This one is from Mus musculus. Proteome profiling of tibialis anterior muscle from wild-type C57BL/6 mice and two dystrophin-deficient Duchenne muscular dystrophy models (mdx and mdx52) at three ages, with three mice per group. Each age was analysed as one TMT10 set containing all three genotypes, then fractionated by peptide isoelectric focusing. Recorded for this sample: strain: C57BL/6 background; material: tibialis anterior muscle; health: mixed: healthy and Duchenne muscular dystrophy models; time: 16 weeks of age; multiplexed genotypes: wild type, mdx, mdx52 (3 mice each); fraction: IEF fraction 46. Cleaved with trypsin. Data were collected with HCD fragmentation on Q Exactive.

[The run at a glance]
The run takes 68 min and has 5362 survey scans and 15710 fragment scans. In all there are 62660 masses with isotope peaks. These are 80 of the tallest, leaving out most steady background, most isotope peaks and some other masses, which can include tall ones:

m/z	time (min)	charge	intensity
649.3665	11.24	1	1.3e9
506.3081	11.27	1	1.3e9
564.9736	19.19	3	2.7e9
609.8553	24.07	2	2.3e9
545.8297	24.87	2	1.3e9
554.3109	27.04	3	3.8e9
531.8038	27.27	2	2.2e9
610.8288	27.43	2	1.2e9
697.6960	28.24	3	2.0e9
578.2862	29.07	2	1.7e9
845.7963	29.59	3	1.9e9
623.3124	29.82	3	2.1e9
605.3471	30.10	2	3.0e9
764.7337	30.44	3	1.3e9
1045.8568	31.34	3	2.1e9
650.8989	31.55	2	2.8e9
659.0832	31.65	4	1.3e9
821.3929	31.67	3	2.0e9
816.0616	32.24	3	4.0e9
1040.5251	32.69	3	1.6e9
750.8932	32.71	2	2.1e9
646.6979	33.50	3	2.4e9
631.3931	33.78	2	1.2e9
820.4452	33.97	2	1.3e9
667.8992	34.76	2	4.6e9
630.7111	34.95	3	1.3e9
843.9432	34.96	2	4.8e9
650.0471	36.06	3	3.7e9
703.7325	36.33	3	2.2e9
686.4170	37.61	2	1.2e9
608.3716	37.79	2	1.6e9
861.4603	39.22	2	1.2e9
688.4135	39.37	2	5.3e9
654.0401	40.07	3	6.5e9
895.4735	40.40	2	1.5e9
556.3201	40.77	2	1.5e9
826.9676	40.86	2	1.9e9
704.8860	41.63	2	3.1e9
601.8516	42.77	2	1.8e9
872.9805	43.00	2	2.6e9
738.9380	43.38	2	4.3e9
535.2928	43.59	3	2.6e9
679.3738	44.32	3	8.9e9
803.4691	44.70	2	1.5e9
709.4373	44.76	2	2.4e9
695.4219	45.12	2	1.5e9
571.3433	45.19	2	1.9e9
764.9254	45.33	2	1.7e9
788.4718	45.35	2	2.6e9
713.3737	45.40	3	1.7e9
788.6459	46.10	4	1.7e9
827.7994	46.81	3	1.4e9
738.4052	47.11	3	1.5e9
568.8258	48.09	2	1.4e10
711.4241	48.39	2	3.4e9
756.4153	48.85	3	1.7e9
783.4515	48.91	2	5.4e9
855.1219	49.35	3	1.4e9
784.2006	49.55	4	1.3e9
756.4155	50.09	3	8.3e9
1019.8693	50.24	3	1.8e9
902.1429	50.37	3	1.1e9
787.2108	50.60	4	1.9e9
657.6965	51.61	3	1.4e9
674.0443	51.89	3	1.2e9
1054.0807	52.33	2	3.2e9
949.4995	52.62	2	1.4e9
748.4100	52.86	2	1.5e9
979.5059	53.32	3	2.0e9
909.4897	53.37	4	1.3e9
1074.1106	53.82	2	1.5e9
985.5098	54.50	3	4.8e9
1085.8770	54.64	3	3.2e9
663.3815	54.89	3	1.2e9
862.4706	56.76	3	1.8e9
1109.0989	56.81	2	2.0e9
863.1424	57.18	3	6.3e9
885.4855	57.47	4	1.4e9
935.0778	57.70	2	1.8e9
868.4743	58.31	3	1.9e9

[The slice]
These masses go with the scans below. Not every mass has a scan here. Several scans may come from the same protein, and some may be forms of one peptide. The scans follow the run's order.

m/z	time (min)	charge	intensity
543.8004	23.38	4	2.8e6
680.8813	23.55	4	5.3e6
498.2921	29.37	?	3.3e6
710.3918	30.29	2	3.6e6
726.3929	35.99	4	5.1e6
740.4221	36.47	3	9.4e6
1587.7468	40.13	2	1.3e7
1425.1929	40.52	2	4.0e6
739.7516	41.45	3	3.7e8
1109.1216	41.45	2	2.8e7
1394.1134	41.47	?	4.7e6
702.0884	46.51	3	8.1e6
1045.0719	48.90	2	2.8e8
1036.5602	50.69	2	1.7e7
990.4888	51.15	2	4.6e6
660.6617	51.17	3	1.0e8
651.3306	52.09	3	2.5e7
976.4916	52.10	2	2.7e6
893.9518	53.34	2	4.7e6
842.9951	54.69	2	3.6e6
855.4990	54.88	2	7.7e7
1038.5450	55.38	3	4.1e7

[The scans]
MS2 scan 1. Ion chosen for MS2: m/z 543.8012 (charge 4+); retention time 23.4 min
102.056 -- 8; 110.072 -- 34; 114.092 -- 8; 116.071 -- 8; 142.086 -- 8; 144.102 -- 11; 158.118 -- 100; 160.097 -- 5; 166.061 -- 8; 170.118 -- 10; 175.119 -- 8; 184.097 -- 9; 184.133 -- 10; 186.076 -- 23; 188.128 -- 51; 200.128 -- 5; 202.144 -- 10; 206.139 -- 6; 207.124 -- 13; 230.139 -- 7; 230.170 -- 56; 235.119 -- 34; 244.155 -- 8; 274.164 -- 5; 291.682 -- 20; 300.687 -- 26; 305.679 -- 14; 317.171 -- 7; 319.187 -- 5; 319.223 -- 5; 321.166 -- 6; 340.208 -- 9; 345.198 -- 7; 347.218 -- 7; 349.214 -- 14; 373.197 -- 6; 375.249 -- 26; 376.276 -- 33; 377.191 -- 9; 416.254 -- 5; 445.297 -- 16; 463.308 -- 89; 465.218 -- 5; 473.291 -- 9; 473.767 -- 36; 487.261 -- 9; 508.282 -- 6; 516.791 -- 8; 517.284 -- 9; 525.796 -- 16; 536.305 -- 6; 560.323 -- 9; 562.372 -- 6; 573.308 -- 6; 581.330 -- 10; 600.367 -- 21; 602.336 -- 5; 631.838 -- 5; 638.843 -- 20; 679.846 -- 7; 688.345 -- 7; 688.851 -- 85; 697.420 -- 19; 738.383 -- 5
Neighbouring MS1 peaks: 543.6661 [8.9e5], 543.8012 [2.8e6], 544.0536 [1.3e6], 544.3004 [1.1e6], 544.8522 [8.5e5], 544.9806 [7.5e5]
Peaks accounted for: 376.276 y1+ +K(tmt), 463.308 y2+ +S, 600.367 y3+ +H, 300.687 y3++, 697.420 y4+ +P, 349.214 y4++, 345.198 b1+ +(tmt)-D, 416.254 b3++ +K(tmt)E, 473.767 b4++ +D, 517.284 b5++ +S, 688.851 b7++ +K(succ)D, 738.383 b8++ +V, 445.297 y2-H2O+, 291.682 y3-H2O++, 340.208 y4-H2O++, 508.282 b5-H2O++, 679.846 b7-H2O++, 207.124 PH-CO internal, 235.119 PH internal, 602.336 K(tmt)ED internal, 102.056 E immonium, 110.072 H immonium, 230.170 tag ion
Peptide matches:
* (tmt)-DK(tmt)EDSK(succ)DVPHSK(tmt) (prob. 0.70)

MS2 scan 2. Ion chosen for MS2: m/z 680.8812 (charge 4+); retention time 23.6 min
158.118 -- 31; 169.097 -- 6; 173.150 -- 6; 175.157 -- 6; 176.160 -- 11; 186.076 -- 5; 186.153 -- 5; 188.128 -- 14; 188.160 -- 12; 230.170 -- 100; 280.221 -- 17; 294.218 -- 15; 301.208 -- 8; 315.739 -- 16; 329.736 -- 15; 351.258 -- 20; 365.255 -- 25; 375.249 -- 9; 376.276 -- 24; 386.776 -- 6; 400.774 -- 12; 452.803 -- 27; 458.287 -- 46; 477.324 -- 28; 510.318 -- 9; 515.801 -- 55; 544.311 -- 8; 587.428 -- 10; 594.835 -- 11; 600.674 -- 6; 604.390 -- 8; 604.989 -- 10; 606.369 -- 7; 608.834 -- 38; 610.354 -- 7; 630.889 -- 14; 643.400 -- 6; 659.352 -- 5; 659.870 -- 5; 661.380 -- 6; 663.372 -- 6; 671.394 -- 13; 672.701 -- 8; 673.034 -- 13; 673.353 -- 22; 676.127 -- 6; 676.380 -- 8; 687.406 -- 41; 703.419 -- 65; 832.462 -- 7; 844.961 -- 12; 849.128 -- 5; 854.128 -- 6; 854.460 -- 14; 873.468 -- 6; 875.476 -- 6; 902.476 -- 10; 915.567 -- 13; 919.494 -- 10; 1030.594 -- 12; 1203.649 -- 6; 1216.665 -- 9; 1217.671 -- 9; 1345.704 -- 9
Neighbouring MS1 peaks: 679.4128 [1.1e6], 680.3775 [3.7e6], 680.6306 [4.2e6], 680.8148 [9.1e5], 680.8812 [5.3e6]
Peaks accounted for: 376.276 y1+ +K(tmt), 477.324 y2+ +T, 606.369 y3+ +E, 703.419 y4+ +P, 832.462 y5+ +E, 919.494 y6+ +S, 687.406 y8++ +PK(tmt), 844.961 y11++ +GEE, 902.476 y12++ +D, 587.428 b1+ +(tmt)-K(tmt), 294.218 b1++, 329.736 b2++ +A, 365.255 b3++ +A, 400.774 b4++ +A, 915.567 b5+ +D, 458.287 b5++, 1030.594 b6+ +D, 515.801 b6++, 544.311 b7++ +G, 1216.665 b8+ +E, 608.834 b8++, 1345.704 b9+ +E, 673.353 b9++, 600.674 b11+++ +PK(tmt), 672.701 b13+++ +SE, 676.127 precursor-NH3++++, 671.394 EPK(tmt)S internal, 230.170 tag ion, 673.034 b13+++ 13C, 676.380 precursor-NH3++++ 13C, 1217.671 b8+ 13C
Peptide matches:
* (tmt)-K(tmt)AAADDGEEPK(tmt)SEPETK(tmt) at M+2 (prob. 0.99)

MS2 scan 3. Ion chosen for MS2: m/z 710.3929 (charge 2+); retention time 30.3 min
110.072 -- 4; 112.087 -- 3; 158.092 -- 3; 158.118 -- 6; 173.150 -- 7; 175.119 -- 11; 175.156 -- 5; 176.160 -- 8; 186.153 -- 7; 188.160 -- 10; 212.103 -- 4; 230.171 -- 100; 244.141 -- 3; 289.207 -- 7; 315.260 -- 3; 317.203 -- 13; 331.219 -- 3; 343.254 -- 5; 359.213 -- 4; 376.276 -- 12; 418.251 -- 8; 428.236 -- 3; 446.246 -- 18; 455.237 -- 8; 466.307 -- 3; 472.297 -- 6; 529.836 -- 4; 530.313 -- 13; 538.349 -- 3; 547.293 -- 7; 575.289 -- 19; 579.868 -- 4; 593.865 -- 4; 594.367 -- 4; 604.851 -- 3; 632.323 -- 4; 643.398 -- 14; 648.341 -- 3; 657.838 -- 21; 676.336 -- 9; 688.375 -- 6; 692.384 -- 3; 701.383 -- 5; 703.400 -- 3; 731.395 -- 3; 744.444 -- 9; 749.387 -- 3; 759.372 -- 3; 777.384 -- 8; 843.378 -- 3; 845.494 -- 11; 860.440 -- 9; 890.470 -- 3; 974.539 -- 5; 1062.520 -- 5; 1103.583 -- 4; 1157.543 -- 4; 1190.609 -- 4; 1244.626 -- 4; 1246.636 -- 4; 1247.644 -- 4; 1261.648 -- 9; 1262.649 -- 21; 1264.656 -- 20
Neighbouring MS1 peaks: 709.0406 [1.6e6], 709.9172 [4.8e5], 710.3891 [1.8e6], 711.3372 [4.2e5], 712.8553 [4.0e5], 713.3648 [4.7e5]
Peaks accounted for: 376.276 y1+ +K(tmt), 530.313 y3+ +D(-h2o)G, 643.398 y4+ +I, 744.444 y5+ +T, 845.494 y6+ +T, 974.539 y7+ +E, 1103.583 y8+ +E, 317.203 b1+ +(tmt)-S, 446.246 b2+ +E, 575.289 b3+ +E, 676.336 b4+ +T, 777.384 b5+ +T, 890.470 b6+ +I, 428.236 b2-H2O+, 759.372 b5-H2O+, 289.207 a1+, 418.251 a2+, 547.293 a3+, 648.341 a4+, 749.387 a5+, 701.383 precursor-H2O++, 230.171 tag ion
Peptide matches:
* (tmt)-SEETTID(-h2o)GK(tmt) (prob. 0.90)

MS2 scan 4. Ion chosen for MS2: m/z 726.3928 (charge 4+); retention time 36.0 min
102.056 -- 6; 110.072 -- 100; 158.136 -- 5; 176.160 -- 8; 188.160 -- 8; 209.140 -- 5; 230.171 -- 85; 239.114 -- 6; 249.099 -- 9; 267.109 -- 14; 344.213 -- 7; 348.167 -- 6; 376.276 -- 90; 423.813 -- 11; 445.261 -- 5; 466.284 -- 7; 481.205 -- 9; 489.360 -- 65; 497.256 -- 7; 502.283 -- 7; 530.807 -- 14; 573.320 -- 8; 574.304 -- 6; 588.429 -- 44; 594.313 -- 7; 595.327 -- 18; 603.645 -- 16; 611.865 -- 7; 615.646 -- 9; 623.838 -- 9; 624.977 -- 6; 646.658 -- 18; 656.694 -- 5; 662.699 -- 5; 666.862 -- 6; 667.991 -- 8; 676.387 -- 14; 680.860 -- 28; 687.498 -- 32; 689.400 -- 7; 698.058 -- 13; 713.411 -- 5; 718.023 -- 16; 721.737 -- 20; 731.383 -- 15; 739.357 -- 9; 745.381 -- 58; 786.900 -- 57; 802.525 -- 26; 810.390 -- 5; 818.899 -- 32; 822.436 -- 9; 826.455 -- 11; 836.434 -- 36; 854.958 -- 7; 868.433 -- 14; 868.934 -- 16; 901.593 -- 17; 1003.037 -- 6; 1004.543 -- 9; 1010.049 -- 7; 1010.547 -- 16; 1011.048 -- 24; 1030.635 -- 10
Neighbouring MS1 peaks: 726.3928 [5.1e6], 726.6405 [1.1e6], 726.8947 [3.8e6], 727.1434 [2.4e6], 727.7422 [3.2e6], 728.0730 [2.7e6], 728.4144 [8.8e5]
Peaks accounted for: 376.276 y1+ +K(tmt), 489.360 y2+ +I, 588.429 y3+ +V, 687.498 y4+ +V, 802.525 y5+ +D, 901.593 y6+ +V, 1030.635 y7+ +E, 344.213 b1+ +(tmt)-N, 445.261 b2+ +T, 574.304 b3+ +E, 466.284 b4++ +K(tmt), 530.807 b5++ +E, 595.327 b6++ +E, 623.838 b7++ +G, 680.860 b8++ +N, 745.381 b9++ +E, 818.899 b10++ +M(ox), 868.433 b11++ +V, 624.977 b12+++ +H, 667.991 b13+++ +E, 739.357 b15+++ +VD, 810.390 b10-NH3++, 239.114 HE-CO internal, 249.099 HE-H2O internal, 267.109 HE internal, 481.205 HEVD internal, 102.056 E immonium, 110.072 H immonium, 230.171 tag ion, 868.934 b11++ 13C
Peptide matches:
* (tmt)-NTEK(tmt)EEGNEM(ox)VHEVDVVIK(tmt) (prob. 0.99)

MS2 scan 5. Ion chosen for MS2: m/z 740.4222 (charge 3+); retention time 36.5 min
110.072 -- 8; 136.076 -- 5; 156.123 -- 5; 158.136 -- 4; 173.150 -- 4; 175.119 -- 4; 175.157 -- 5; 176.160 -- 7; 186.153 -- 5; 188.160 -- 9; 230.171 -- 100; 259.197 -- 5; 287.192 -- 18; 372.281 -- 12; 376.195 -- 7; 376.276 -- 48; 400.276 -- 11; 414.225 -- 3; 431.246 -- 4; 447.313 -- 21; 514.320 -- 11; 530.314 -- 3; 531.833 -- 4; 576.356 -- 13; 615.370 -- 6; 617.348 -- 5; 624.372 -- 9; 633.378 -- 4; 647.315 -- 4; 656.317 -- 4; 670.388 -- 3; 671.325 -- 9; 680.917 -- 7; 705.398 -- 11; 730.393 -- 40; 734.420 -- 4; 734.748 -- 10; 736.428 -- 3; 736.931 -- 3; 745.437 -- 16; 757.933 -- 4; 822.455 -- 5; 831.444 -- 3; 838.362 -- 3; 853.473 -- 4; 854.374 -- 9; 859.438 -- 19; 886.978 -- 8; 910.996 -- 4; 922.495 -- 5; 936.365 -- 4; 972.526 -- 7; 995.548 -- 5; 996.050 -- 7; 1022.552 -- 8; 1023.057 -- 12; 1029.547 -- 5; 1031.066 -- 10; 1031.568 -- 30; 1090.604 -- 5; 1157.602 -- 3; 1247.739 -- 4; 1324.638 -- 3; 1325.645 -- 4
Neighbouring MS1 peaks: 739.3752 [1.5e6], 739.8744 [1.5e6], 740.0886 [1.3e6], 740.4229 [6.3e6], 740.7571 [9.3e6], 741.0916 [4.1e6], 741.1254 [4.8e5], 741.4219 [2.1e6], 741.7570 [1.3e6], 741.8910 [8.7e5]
Peaks accounted for: 376.276 y1+ +K(tmt), 447.313 y2+ +A, 576.356 y3+ +E, 705.398 y4+ +E, 531.833 y5++ +K(tmt), 1247.739 y7+ +GQ, 624.372 y7++, 680.917 y8++ +L, 745.437 y9++ +E, 853.473 y11++ +TD, 287.192 b1+ +(tmt)-G, 400.276 b2+ +L, 514.320 b3+ +N, 615.370 b4+ +T, 730.393 b5+ +D, 859.438 b6+ +E, 972.526 b7+ +L, 1029.547 b8+ +G, 1157.602 b9+ +Q, 757.933 b10++ +K(tmt), 822.455 b11++ +E, 886.978 b12++ +E, 922.495 b13++ +A, 736.428 y9-H2O++, 259.197 a1+, 372.281 a2+, 831.444 a6+, 734.420 precursor-H2O+++, 734.748 precursor-NH3+++, 230.171 tag ion, 736.931 y9-H2O++ 13C
Peptide matches:
* (tmt)-GLNTDELGQK(tmt)EEAK(tmt) (prob. 0.99)

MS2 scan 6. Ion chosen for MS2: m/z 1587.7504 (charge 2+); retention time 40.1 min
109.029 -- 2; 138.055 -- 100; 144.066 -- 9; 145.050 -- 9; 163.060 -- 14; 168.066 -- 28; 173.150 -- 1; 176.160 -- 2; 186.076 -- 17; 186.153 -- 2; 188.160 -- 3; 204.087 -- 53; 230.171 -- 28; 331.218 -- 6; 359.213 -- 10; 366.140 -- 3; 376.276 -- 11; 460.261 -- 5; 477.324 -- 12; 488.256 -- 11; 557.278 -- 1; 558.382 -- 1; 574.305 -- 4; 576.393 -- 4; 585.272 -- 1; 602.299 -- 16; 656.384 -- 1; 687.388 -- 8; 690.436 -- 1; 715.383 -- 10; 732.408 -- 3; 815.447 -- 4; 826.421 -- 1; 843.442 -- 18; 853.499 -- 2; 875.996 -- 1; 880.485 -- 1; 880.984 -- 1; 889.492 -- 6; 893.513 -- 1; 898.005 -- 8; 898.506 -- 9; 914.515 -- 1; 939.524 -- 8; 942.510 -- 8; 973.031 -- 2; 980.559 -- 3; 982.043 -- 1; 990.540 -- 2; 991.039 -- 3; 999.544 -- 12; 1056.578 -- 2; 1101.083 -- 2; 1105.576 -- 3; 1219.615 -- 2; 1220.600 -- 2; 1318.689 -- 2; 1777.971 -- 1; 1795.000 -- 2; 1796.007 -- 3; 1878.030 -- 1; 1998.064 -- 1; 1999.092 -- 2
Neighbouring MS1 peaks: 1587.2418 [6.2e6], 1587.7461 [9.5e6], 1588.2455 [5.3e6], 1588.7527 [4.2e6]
Peaks accounted for: 376.276 y1+ +K(tmt), 477.324 y2+ +T, 576.393 y3+ +V, 690.436 y4+ +N, 853.499 y5+ +Y, 359.213 b1+ +(tmt)-E, 488.256 b2+ +E, 602.299 b3+ +N, 715.383 b4+ +L, 843.442 b5+ +Q, 942.510 b6+ +V, 1105.576 b7+ +Y, 1219.615 b8+ +N, 1318.689 b9+ +V, 558.382 y3-H2O+, 585.272 b3-NH3+, 826.421 b5-NH3+, 331.218 a1+, 460.261 a2+, 574.305 a3+, 687.388 a4+, 815.447 a5+, 914.515 a6+, 138.055 ox HexNAc fragment, 144.066 ox HexNAc fragment, 168.066 ox HexNAc-2H2O, 186.076 ox HexNAc-H2O, 204.087 ox HexNAc, 366.140 ox HexHexNAc, 898.005 Y0++, 999.544 Y1++, 1101.083 Y2++, 1795.000 Y0+, 230.171 tag ion, 898.506 Y0++ 13C, 1796.007 Y0+ 13C
Peptide matches:
* (tmt)-EENLQVYN(HexNAc2Hex6)VTK(tmt) at M+1 (prob. 0.90)

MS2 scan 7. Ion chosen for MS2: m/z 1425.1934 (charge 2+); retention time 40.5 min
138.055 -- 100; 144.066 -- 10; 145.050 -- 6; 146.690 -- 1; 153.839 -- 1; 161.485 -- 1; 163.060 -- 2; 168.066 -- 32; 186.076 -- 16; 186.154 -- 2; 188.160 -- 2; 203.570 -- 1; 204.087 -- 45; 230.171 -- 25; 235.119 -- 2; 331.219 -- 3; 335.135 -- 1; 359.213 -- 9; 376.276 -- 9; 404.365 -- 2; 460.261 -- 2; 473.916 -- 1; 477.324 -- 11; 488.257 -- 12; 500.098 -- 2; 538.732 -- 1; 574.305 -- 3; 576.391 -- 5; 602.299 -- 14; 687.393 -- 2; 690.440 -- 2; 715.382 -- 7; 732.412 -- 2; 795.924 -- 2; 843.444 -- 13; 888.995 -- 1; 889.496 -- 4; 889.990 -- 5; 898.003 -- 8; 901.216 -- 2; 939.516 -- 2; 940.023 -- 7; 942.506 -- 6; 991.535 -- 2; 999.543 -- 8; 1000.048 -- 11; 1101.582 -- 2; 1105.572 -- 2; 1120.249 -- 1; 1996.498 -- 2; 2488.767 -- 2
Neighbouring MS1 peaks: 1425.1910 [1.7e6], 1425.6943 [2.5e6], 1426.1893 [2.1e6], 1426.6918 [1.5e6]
Peaks accounted for: 376.276 y1+ +K(tmt), 477.324 y2+ +T, 576.391 y3+ +V, 690.440 y4+ +N, 359.213 b1+ +(tmt)-E, 488.257 b2+ +E, 602.299 b3+ +N, 715.382 b4+ +L, 843.444 b5+ +Q, 942.506 b6+ +V, 1105.572 b7+ +Y, 331.219 a1+, 460.261 a2+, 574.305 a3+, 138.055 ox HexNAc fragment, 144.066 ox HexNAc fragment, 168.066 ox HexNAc-2H2O, 186.076 ox HexNAc-H2O, 204.087 ox HexNAc, 898.003 Y0++, 999.543 Y1++, 230.171 tag ion, 1000.048 Y1++ 13C
Peptide matches:
* (tmt)-EENLQVYN(HexNAc2Hex4)VTK(tmt) (prob. 0.90)

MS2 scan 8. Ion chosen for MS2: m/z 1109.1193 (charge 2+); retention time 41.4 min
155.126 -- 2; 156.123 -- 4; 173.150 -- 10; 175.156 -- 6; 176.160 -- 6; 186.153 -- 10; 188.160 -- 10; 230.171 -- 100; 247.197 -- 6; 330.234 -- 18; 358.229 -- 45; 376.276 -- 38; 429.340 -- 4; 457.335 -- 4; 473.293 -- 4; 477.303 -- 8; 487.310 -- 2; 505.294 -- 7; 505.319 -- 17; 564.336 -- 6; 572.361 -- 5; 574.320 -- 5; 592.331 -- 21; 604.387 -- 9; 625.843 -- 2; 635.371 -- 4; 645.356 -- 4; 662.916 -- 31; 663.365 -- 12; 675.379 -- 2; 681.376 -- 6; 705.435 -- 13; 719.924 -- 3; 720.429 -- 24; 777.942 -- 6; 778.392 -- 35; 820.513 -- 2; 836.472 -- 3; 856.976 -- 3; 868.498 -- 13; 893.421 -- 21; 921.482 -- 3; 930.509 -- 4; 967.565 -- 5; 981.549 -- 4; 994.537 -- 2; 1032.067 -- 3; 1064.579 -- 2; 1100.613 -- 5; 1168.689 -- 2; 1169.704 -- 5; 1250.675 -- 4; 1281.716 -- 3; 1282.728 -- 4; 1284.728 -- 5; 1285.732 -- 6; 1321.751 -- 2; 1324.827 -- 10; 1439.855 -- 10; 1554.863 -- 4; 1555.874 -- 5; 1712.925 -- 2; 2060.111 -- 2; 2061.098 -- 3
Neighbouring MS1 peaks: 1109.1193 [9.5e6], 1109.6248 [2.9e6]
Peaks accounted for: 376.276 y1+ +K(tmt), 505.319 y2+ +E, 604.387 y3+ +V, 705.435 y4+ +T, 868.498 y5+ +Y, 967.565 y6+ +V, 1324.827 y7+ +K(tmt), 662.916 y7++, 1439.855 y8+ +D, 720.429 y8++, 1554.863 y9+ +N(deam), 777.942 y9++, 930.509 y12++ +FSA, 358.229 b1+ +(tmt)-Q, 505.294 b2+ +F, 592.331 b3+ +S, 663.365 b4+ +A, 778.392 b5+ +N(deam), 893.421 b6+ +D, 1250.675 b7+ +K(tmt), 625.843 b7++, 675.379 b8++ +V, 1712.925 b11+ +YTV, 856.976 b11++, 921.482 b12++ +E, 487.310 y2-H2O+, 574.320 b3-H2O+, 645.356 b4-H2O+, 330.234 a1+, 477.303 a2+, 564.336 a3+, 635.371 a4+, 1100.613 precursor-NH3++, 429.340 K(tmt)V-CO internal, 457.335 K(tmt)V internal, 473.293 DK(tmt) internal, 572.361 DK(tmt)V internal, 230.171 tag ion, 1555.874 y9+ 13C
Peptide matches:
* (tmt)-QFSAN(deam)DK(tmt)VYTVEK(tmt) (prob. 0.99)

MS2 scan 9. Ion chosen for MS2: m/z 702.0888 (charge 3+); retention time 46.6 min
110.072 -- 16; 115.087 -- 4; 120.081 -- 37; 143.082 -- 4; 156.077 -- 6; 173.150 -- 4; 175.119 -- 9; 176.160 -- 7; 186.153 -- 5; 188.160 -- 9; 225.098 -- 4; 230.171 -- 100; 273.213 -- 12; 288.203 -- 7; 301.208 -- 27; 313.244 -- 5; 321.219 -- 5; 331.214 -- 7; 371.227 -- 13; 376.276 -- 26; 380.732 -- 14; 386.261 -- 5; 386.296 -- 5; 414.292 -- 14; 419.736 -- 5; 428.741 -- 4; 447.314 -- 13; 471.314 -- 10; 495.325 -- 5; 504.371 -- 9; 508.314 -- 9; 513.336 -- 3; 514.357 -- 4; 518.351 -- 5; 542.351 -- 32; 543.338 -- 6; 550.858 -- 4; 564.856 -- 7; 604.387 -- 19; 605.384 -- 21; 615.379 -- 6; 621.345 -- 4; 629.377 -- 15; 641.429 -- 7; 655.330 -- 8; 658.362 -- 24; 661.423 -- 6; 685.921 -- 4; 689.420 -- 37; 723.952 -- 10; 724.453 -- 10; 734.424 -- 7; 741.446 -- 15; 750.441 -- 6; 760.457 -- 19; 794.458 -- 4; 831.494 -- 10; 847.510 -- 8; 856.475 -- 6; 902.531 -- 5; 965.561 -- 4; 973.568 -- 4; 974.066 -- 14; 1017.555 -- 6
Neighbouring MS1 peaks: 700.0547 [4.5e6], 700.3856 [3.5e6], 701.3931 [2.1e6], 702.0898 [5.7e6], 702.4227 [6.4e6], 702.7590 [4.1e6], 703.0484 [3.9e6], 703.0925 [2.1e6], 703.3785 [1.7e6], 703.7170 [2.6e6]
Peaks accounted for: 376.276 y1+ +K(tmt), 447.314 y2+ +A, 518.351 y3+ +A, 605.384 y4+ +S, 734.424 y5+ +E, 847.510 y6+ +L, 723.952 y9++ +K(tmt)LE, 902.531 y12++ +LED, 301.208 b1+ +(tmt)-A, 414.292 b2+ +L, 543.338 b3+ +E, 658.362 b4+ +D, 508.314 b5++ +K(tmt), 564.856 b6++ +L, 629.377 b7++ +E, 685.921 b8++ +L, 750.441 b9++ +E, 856.475 b12-NH3++, 273.213 a1+, 386.296 a2+, 230.171 tag ion, 724.453 y9++ 13C
Peptide matches:
* (tmt)-ALEDK(tmt)LELESAAK(tmt) (prob. 0.99)

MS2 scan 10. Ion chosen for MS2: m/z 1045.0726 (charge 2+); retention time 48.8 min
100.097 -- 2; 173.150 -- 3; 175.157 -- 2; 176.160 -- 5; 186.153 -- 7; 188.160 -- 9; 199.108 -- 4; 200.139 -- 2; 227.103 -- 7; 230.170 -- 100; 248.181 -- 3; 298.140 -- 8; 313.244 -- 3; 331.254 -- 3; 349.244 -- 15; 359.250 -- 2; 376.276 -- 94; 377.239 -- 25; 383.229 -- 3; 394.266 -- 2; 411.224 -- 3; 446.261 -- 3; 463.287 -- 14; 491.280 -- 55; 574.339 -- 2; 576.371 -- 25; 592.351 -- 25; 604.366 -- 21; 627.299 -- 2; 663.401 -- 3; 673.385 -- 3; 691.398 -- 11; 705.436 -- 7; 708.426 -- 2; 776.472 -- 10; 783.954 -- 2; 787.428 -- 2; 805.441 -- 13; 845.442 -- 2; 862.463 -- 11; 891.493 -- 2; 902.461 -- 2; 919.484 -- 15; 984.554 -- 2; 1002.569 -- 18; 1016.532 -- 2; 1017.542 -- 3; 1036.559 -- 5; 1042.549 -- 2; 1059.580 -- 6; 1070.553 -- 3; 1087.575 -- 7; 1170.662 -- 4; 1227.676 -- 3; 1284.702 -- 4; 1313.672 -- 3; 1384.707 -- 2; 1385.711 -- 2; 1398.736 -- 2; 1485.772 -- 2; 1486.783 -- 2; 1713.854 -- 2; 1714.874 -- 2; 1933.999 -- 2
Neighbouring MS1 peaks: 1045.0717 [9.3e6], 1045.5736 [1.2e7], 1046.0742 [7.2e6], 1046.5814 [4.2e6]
Peaks accounted for: 376.276 y1+ +K(tmt), 592.351 y3+ +TD, 705.436 y4+ +I, 776.472 y5+ +A, 1002.569 y7+ +PE, 1170.662 y9+ +PA, 1227.676 y10+ +G, 1284.702 y11+ +G, 1398.736 y12+ +N, 1485.772 y13+ +S, 377.239 b1+ +(tmt)-F, 491.280 b2+ +N, 604.366 b3+ +I, 691.398 b4+ +S, 805.441 b5+ +N, 862.463 b6+ +G, 919.484 b7+ +G, 1016.532 b8+ +P, 1087.575 b9+ +A, 1313.672 b11+ +PE, 1384.707 b12+ +A, 1713.854 b15+ +ITD, 359.250 y1-NH3+, 574.339 y3-H2O+, 984.554 y7-H2O+, 673.385 b4-H2O+, 787.428 b5-H2O+, 845.442 b6-NH3+, 902.461 b7-NH3+, 1070.553 b9-NH3+, 349.244 a1+, 463.287 a2+, 576.371 a3+, 663.401 a4+, 891.493 a7+, 1059.580 a9+, 1036.559 precursor-NH3++, 199.108 PE-CO internal, 227.103 PE internal, 298.140 APE internal, 411.224 PEAI internal, 627.299 PEAITD internal, 230.170 tag ion, 1017.542 b8+ 13C, 1385.711 b12+ 13C, 1486.783 y13+ 13C
Peptide matches:
* (tmt)-FNISNGGPAPEAITDK(tmt) (prob. 0.99)

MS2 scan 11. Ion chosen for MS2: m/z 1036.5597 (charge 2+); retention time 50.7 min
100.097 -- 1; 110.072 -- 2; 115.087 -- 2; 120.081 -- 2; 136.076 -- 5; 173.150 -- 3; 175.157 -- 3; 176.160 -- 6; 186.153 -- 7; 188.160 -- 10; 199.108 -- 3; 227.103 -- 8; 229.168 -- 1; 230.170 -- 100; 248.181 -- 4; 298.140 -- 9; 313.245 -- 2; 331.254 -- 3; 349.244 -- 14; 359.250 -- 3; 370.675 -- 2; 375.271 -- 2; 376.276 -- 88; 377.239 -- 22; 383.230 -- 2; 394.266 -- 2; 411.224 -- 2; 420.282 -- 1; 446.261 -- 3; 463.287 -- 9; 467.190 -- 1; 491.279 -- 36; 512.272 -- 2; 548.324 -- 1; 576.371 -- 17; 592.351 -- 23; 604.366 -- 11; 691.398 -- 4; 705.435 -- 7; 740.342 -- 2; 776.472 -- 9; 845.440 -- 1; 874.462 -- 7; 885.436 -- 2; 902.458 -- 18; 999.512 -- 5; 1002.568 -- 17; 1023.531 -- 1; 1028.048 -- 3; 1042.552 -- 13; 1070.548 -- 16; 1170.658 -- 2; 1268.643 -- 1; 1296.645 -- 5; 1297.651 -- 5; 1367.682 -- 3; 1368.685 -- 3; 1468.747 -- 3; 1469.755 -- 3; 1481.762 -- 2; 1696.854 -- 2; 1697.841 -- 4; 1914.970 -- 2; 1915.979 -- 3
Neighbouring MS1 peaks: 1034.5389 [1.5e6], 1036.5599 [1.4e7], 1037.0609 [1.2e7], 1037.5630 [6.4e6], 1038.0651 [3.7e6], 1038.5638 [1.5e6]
Compared with scan 10, this peptide measures about 17.03 Da lighter. The peaks in common include that scan's b3+, b4+, y1+, y3+, y4+, y5+, y7+ and y9+. Shifted by that mass: that scan's b6+ to 845.440, b7+ to 902.458, b8+ to 999.512, b9+ to 1070.548, b11+ to 1296.645.
Peaks accounted for: 376.276 y1+ +K(tmt), 592.351 y3+ +TD, 705.435 y4+ +I, 776.472 y5+ +A, 1002.568 y7+ +PE, 1170.658 y9+ +PA, 1468.747 y13+, 377.239 b1+ +(tmt)-F, 491.279 b2+ +N, 604.366 b3+ +I, 691.398 b4+ +S, 845.440 b6+ +N(-nh3)G, 902.458 b7+ +G, 999.512 b8+ +P, 1070.548 b9+ +A, 1296.645 b11+ +PE, 1367.682 b12+ +A, 1696.854 b15+ +ITD, 359.250 y1-NH3+, 885.436 b7-NH3+, 349.244 a1+, 463.287 a2+, 576.371 a3+, 874.462 a7+, 1042.552 a9+, 1268.643 a11+, 1028.048 precursor-NH3++, 199.108 PE-CO internal, 227.103 PE internal, 298.140 ISN(-nh3) internal, 411.224 PEAI internal, 512.272 PEAIT internal, 120.081 F immonium, 230.170 tag ion, 1297.651 b11+ 13C, 1368.685 b12+ 13C, 1469.755 y13+ 13C
Peptide matches:
* (tmt)-FNISN(-nh3)GGPAPEAITDK(tmt) (prob. 0.75)

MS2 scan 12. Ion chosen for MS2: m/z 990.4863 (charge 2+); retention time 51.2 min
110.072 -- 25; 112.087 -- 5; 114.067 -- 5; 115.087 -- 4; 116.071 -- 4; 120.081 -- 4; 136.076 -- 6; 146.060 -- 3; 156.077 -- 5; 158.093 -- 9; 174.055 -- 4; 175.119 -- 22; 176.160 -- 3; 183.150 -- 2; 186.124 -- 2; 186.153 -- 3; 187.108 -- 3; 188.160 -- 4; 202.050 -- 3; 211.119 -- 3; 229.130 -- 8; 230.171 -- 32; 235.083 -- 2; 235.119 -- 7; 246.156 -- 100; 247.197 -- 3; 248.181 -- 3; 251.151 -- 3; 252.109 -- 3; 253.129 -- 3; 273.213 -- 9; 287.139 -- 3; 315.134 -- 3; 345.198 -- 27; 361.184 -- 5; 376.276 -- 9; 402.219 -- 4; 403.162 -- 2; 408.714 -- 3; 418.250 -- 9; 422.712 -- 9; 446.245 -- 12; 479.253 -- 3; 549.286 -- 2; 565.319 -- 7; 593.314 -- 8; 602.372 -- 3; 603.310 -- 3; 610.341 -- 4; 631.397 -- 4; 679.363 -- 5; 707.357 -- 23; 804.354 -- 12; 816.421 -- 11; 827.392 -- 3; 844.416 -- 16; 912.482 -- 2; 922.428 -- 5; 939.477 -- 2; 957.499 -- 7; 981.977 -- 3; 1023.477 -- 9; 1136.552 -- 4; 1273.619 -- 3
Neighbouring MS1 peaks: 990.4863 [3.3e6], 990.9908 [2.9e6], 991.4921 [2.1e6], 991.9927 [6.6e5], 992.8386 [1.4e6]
Peaks accounted for: 175.119 y1+ +R, 246.156 y2+ +A, 361.184 y3+ +D, 603.310 y5+ +LE, 922.428 y7+ +TW(diox), 1023.477 y8+ +T, 1136.552 y9+ +L, 1273.619 y10+ +H, 345.198 b1+ +(tmt)-D, 446.245 b2+ +T, 593.314 b3+ +F, 707.357 b4+ +N, 844.416 b5+ +H, 957.499 b6+ +L, 158.093 y1-NH3+, 229.130 y2-NH3+, 804.354 y6-NH3+, 827.392 b5-NH3+, 418.250 a2+, 565.319 a3+, 679.363 a4+, 816.421 a5+, 981.977 precursor-NH3++, 251.151 HL internal, 252.109 NH internal, 110.072 H immonium, 112.087 R-NH3 immonium, 120.081 F immonium, 230.171 tag ion
Peptide matches:
* (tmt)-DTFNHLTTW(diox)LEDAR (prob. 0.90)

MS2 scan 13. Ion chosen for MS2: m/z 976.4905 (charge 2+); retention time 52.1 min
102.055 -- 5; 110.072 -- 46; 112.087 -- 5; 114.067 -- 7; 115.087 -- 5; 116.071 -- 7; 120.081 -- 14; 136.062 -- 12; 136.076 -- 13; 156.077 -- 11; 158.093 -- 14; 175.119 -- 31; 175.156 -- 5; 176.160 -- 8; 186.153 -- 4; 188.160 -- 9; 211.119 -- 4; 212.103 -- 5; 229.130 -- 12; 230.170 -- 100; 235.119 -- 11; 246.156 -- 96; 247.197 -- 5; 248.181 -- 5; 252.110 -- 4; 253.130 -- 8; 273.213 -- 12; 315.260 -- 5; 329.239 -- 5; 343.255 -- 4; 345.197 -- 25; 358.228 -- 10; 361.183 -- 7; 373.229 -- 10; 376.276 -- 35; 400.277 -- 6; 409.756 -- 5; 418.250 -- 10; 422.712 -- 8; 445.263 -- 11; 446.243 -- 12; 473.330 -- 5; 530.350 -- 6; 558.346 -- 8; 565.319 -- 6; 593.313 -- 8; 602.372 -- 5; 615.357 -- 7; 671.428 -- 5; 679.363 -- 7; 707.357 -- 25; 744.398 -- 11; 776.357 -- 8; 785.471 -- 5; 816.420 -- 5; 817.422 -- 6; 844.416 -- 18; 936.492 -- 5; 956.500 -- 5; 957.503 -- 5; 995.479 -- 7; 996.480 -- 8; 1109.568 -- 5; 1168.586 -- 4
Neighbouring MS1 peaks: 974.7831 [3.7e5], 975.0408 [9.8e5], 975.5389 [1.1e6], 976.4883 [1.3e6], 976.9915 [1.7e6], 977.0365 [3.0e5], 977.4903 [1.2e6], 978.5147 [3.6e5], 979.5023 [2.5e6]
Against scan 12, this peptide measures about 27.99 Da lighter. The peaks in common include that scan's b2+, b3+, b4+, b5+, b6+, y1+, y2+ and y3+. Moved by the same mass: that scan's y8+ to 995.479.
Peaks accounted for: 175.119 y1+ +R, 246.156 y2+ +A, 361.183 y3+ +D, 995.479 y8+, 345.197 b1+ +(tmt)-D, 446.243 b2+ +T, 593.313 b3+ +F, 707.357 b4+ +N, 844.416 b5+ +H, 957.503 b6+ +L, 158.093 y1-NH3+, 229.130 y2-NH3+, 776.357 y6-NH3+, 418.250 a2+, 565.319 a3+, 679.363 a4+, 816.420 a5+, 252.110 NH internal, 102.055 E immonium, 110.072 H immonium, 112.087 R-NH3 immonium, 120.081 F immonium, 230.170 tag ion, 996.480 y8+ 13C
Peptide matches:
* (tmt)-DTFNHLTTW(kyn)LEDAR (prob. 0.85)

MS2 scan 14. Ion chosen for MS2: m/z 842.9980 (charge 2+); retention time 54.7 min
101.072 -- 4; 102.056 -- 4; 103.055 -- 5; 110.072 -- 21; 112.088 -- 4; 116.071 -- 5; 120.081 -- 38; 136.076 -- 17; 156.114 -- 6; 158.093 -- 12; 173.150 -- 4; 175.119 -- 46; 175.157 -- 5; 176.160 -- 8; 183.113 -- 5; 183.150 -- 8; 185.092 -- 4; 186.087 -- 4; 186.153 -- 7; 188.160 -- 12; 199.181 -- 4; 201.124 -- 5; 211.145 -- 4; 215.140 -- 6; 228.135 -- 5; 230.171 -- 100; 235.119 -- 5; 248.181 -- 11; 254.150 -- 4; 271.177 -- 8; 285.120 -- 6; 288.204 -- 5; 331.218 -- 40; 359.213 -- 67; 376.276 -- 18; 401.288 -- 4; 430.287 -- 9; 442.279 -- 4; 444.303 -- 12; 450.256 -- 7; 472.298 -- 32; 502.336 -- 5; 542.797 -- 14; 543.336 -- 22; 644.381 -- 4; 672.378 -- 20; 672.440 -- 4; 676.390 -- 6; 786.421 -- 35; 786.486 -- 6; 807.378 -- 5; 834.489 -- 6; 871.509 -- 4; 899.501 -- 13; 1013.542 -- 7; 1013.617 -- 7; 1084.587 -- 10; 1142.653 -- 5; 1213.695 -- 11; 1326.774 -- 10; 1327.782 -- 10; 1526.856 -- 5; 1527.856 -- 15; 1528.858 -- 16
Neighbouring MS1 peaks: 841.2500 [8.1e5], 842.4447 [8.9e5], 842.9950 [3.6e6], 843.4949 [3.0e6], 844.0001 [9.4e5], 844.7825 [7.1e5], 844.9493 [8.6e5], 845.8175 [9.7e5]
Peaks accounted for: 175.119 y1+ +R, 288.204 y2+ +L, 401.288 y3+ +L, 502.336 y4+ +T, 672.440 y6+ +AV, 786.486 y7+ +N, 1013.617 y9+ +NI, 1142.653 y10+ +E, 1213.695 y11+ +A, 1326.774 y12+ +L, 359.213 b1+ +(tmt)-E, 472.298 b2+ +L, 543.336 b3+ +A, 672.378 b4+ +E, 786.421 b5+ +N, 899.501 b6+ +I, 1013.542 b7+ +N, 1084.587 b8+ +A, 158.093 y1-NH3+, 271.177 y2-NH3+, 331.218 a1+, 444.303 a2+, 644.381 a4+, 871.509 a6+, 834.489 precursor-NH3++, 183.113 VT-H2O internal, 186.087 NA internal, 201.124 VT internal, 215.140 TL internal, 228.135 NI internal, 102.056 E immonium, 112.088 R-NH3 immonium, 230.171 tag ion, 1327.782 y12+ 13C
Peptide matches:
* (tmt)-ELAENINAVTLLR (prob. 0.99)

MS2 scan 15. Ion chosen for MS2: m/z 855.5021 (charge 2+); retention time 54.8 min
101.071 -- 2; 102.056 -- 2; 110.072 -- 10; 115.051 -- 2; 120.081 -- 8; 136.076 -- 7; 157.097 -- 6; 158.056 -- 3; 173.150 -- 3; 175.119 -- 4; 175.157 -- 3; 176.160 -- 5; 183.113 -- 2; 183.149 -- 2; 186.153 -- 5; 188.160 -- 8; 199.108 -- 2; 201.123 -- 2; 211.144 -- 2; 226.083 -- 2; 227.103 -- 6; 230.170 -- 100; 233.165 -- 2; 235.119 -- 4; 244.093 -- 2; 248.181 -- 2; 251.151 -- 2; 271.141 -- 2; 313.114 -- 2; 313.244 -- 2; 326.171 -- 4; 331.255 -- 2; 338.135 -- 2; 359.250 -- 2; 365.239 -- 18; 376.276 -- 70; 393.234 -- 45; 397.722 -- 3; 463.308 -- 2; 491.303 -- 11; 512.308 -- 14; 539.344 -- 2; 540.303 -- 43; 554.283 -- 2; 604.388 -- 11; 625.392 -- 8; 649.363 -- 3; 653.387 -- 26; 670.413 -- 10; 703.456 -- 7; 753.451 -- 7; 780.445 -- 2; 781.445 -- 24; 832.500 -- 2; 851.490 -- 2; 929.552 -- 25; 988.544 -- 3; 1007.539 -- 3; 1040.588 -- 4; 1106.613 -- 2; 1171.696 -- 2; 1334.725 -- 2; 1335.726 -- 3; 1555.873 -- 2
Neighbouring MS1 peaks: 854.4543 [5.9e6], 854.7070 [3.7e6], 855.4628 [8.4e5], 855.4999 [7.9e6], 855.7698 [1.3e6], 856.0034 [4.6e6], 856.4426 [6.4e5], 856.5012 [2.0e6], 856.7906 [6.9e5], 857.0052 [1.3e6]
Peaks accounted for: 376.276 y1+ +K(tmt), 491.303 y2+ +D, 604.388 y3+ +L, 703.456 y4+ +V, 832.500 y5+ +E, 929.552 y6+ +P, 393.234 b1+ +(tmt)-Y, 540.303 b2+ +F, 653.387 b3+ +L, 781.445 b4+ +Q, 1007.539 b6+ +PE, 1106.613 b7+ +V, 1334.725 b9+ +LD, 359.250 y1-NH3+, 1040.588 y7-NH3+, 365.239 a1+, 512.308 a2+, 625.392 a3+, 753.451 a4+, 199.108 PE-CO internal, 227.103 PE internal, 326.171 PEV internal, 554.283 PEVLD internal, 101.071 Q immonium, 102.056 E immonium, 120.081 F immonium, 136.076 Y immonium, 230.170 tag ion, 1335.726 b9+ 13C
Peptide matches:
* (tmt)-YFLQPEVLDK(tmt) (prob. 0.99)

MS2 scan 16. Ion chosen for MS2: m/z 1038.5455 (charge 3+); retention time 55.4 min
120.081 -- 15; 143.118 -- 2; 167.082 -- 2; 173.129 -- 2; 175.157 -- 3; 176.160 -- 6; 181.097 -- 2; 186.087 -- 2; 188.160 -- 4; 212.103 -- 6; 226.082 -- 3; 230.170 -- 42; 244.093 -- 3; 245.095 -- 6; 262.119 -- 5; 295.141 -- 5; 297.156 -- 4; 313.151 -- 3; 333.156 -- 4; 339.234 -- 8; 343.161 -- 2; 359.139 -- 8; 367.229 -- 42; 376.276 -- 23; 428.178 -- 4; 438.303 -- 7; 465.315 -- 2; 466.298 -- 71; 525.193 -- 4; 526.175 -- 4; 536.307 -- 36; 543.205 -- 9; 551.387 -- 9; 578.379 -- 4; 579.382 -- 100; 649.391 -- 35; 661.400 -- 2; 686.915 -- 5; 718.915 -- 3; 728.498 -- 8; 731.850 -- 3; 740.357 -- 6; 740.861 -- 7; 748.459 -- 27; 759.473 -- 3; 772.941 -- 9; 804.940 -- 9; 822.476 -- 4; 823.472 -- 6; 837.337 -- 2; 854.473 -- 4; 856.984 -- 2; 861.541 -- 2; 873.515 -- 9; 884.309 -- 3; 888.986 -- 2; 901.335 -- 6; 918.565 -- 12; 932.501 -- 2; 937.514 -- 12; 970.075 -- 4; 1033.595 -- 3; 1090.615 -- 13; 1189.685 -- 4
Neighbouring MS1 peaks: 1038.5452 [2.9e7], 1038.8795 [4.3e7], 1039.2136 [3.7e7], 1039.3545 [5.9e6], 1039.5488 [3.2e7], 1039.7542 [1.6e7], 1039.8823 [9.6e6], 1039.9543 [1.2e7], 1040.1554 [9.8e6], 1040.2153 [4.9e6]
Peaks accounted for: 376.276 y1+ +K(tmt), 536.307 y2+ +C(cam), 649.391 y3+ +L, 748.459 y4+ +V, 861.541 y5+ +I, 918.565 y6+ +G, 1033.595 y7+ +D, 1090.615 y8+ +G, 1189.685 y9+ +V, 367.229 b1+ +(tmt)-H, 466.298 b2+ +V, 579.382 b3+ +I, 823.472 b5+ +PM(ox), 937.514 b6+ +N, 740.357 b11++, 759.473 b5-CH4SO+, 873.515 b6-CH4SO+, 731.850 b11-NH3++, 339.234 a1+, 438.303 a2+, 551.387 a3+, 186.087 NA internal, 212.103 NP internal, 245.095 PM(ox) internal, 262.119 FN internal, 295.141 PNT-H2O internal, 313.151 PNT internal, 333.156 FNA internal, 343.161 AVGD internal, 359.139 PM(ox)N internal, 428.178 PNTD internal, 543.205 PNTDD internal, 120.081 F immonium, 230.170 tag ion, 740.861 b11++ 13C
Peptide matches:
* (tmt)-HVIPM(ox)NPNTDDLFNAVGDGIVLC(cam)K(tmt) (prob. 0.99)

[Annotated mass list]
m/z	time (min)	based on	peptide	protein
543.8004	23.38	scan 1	(tmt)-DK(tmt)EDSK(succ)DVPHSK(tmt) (uncertain)	Trdn, if the peptide is right
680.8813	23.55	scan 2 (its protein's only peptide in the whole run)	(tmt)-K(tmt)AAADDGEEPK(tmt)SEPETK(tmt) at M+2	Apex1 (rests on one peptide)
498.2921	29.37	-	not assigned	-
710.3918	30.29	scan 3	(tmt)-SEETTID(-h2o)GK(tmt)	Trdn
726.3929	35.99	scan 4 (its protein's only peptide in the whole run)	(tmt)-NTEK(tmt)EEGNEM(ox)VHEVDVVIK(tmt)	F10 (rests on one peptide)
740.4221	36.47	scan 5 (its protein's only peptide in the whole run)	(tmt)-GLNTDELGQK(tmt)EEAK(tmt)	Spart (rests on one peptide)
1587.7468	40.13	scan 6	(tmt)-EENLQVYN(HexNAc2Hex6)VTK(tmt) at M+1	Trdn
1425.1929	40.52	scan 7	(tmt)-EENLQVYN(HexNAc2Hex4)VTK(tmt)	Trdn
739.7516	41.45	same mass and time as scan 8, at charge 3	(tmt)-QFSAN(deam)DK(tmt)VYTVEK(tmt)	Pgm1
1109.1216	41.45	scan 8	(tmt)-QFSAN(deam)DK(tmt)VYTVEK(tmt)	Pgm1
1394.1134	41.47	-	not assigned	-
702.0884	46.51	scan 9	(tmt)-ALEDK(tmt)LELESAAK(tmt)	Golga4
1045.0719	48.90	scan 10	(tmt)-FNISNGGPAPEAITDK(tmt)	Pgm1
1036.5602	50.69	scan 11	(tmt)-FNISN(-nh3)GGPAPEAITDK(tmt) (uncertain)	Pgm1, if the peptide is right
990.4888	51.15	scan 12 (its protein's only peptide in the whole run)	(tmt)-DTFNHLTTW(diox)LEDAR	Rab2a (rests on one peptide)
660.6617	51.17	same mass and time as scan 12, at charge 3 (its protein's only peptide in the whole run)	(tmt)-DTFNHLTTW(diox)LEDAR	Rab2a (rests on one peptide)
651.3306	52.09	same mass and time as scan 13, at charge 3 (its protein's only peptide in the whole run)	(tmt)-DTFNHLTTW(kyn)LEDAR	Rab2a (rests on one peptide)
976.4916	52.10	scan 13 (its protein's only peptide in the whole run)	(tmt)-DTFNHLTTW(kyn)LEDAR	Rab2a (rests on one peptide)
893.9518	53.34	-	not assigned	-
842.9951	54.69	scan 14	(tmt)-ELAENINAVTLLR	Golga4
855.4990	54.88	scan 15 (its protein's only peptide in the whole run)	(tmt)-YFLQPEVLDK(tmt)	Nceh1 (rests on one peptide)
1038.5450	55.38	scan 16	(tmt)-HVIPM(ox)NPNTDDLFNAVGDGIVLC(cam)K(tmt)	Lcp1

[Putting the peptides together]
- Scans 3, 6 and 7: 2 peptides of Triadin (Trdn, E9Q9K5). These scans cover residues 335-343 and 577-587 of its 693 residues. Scan 1 may belong here too.
- Scans 8 and 10: 2 peptides of Phosphoglucomutase-1 (Pgm1, Q9D0F9). These scans cover residues 131-146 and 458-470 of its 562 residues. Scan 11 may belong here too.
- Scans 9 and 14: 2 peptides of Golgin subfamily A member 4 (Golga4, Q91VW5). These scans cover residues 1362-1374 and 1639-1651 of its 2238 residues.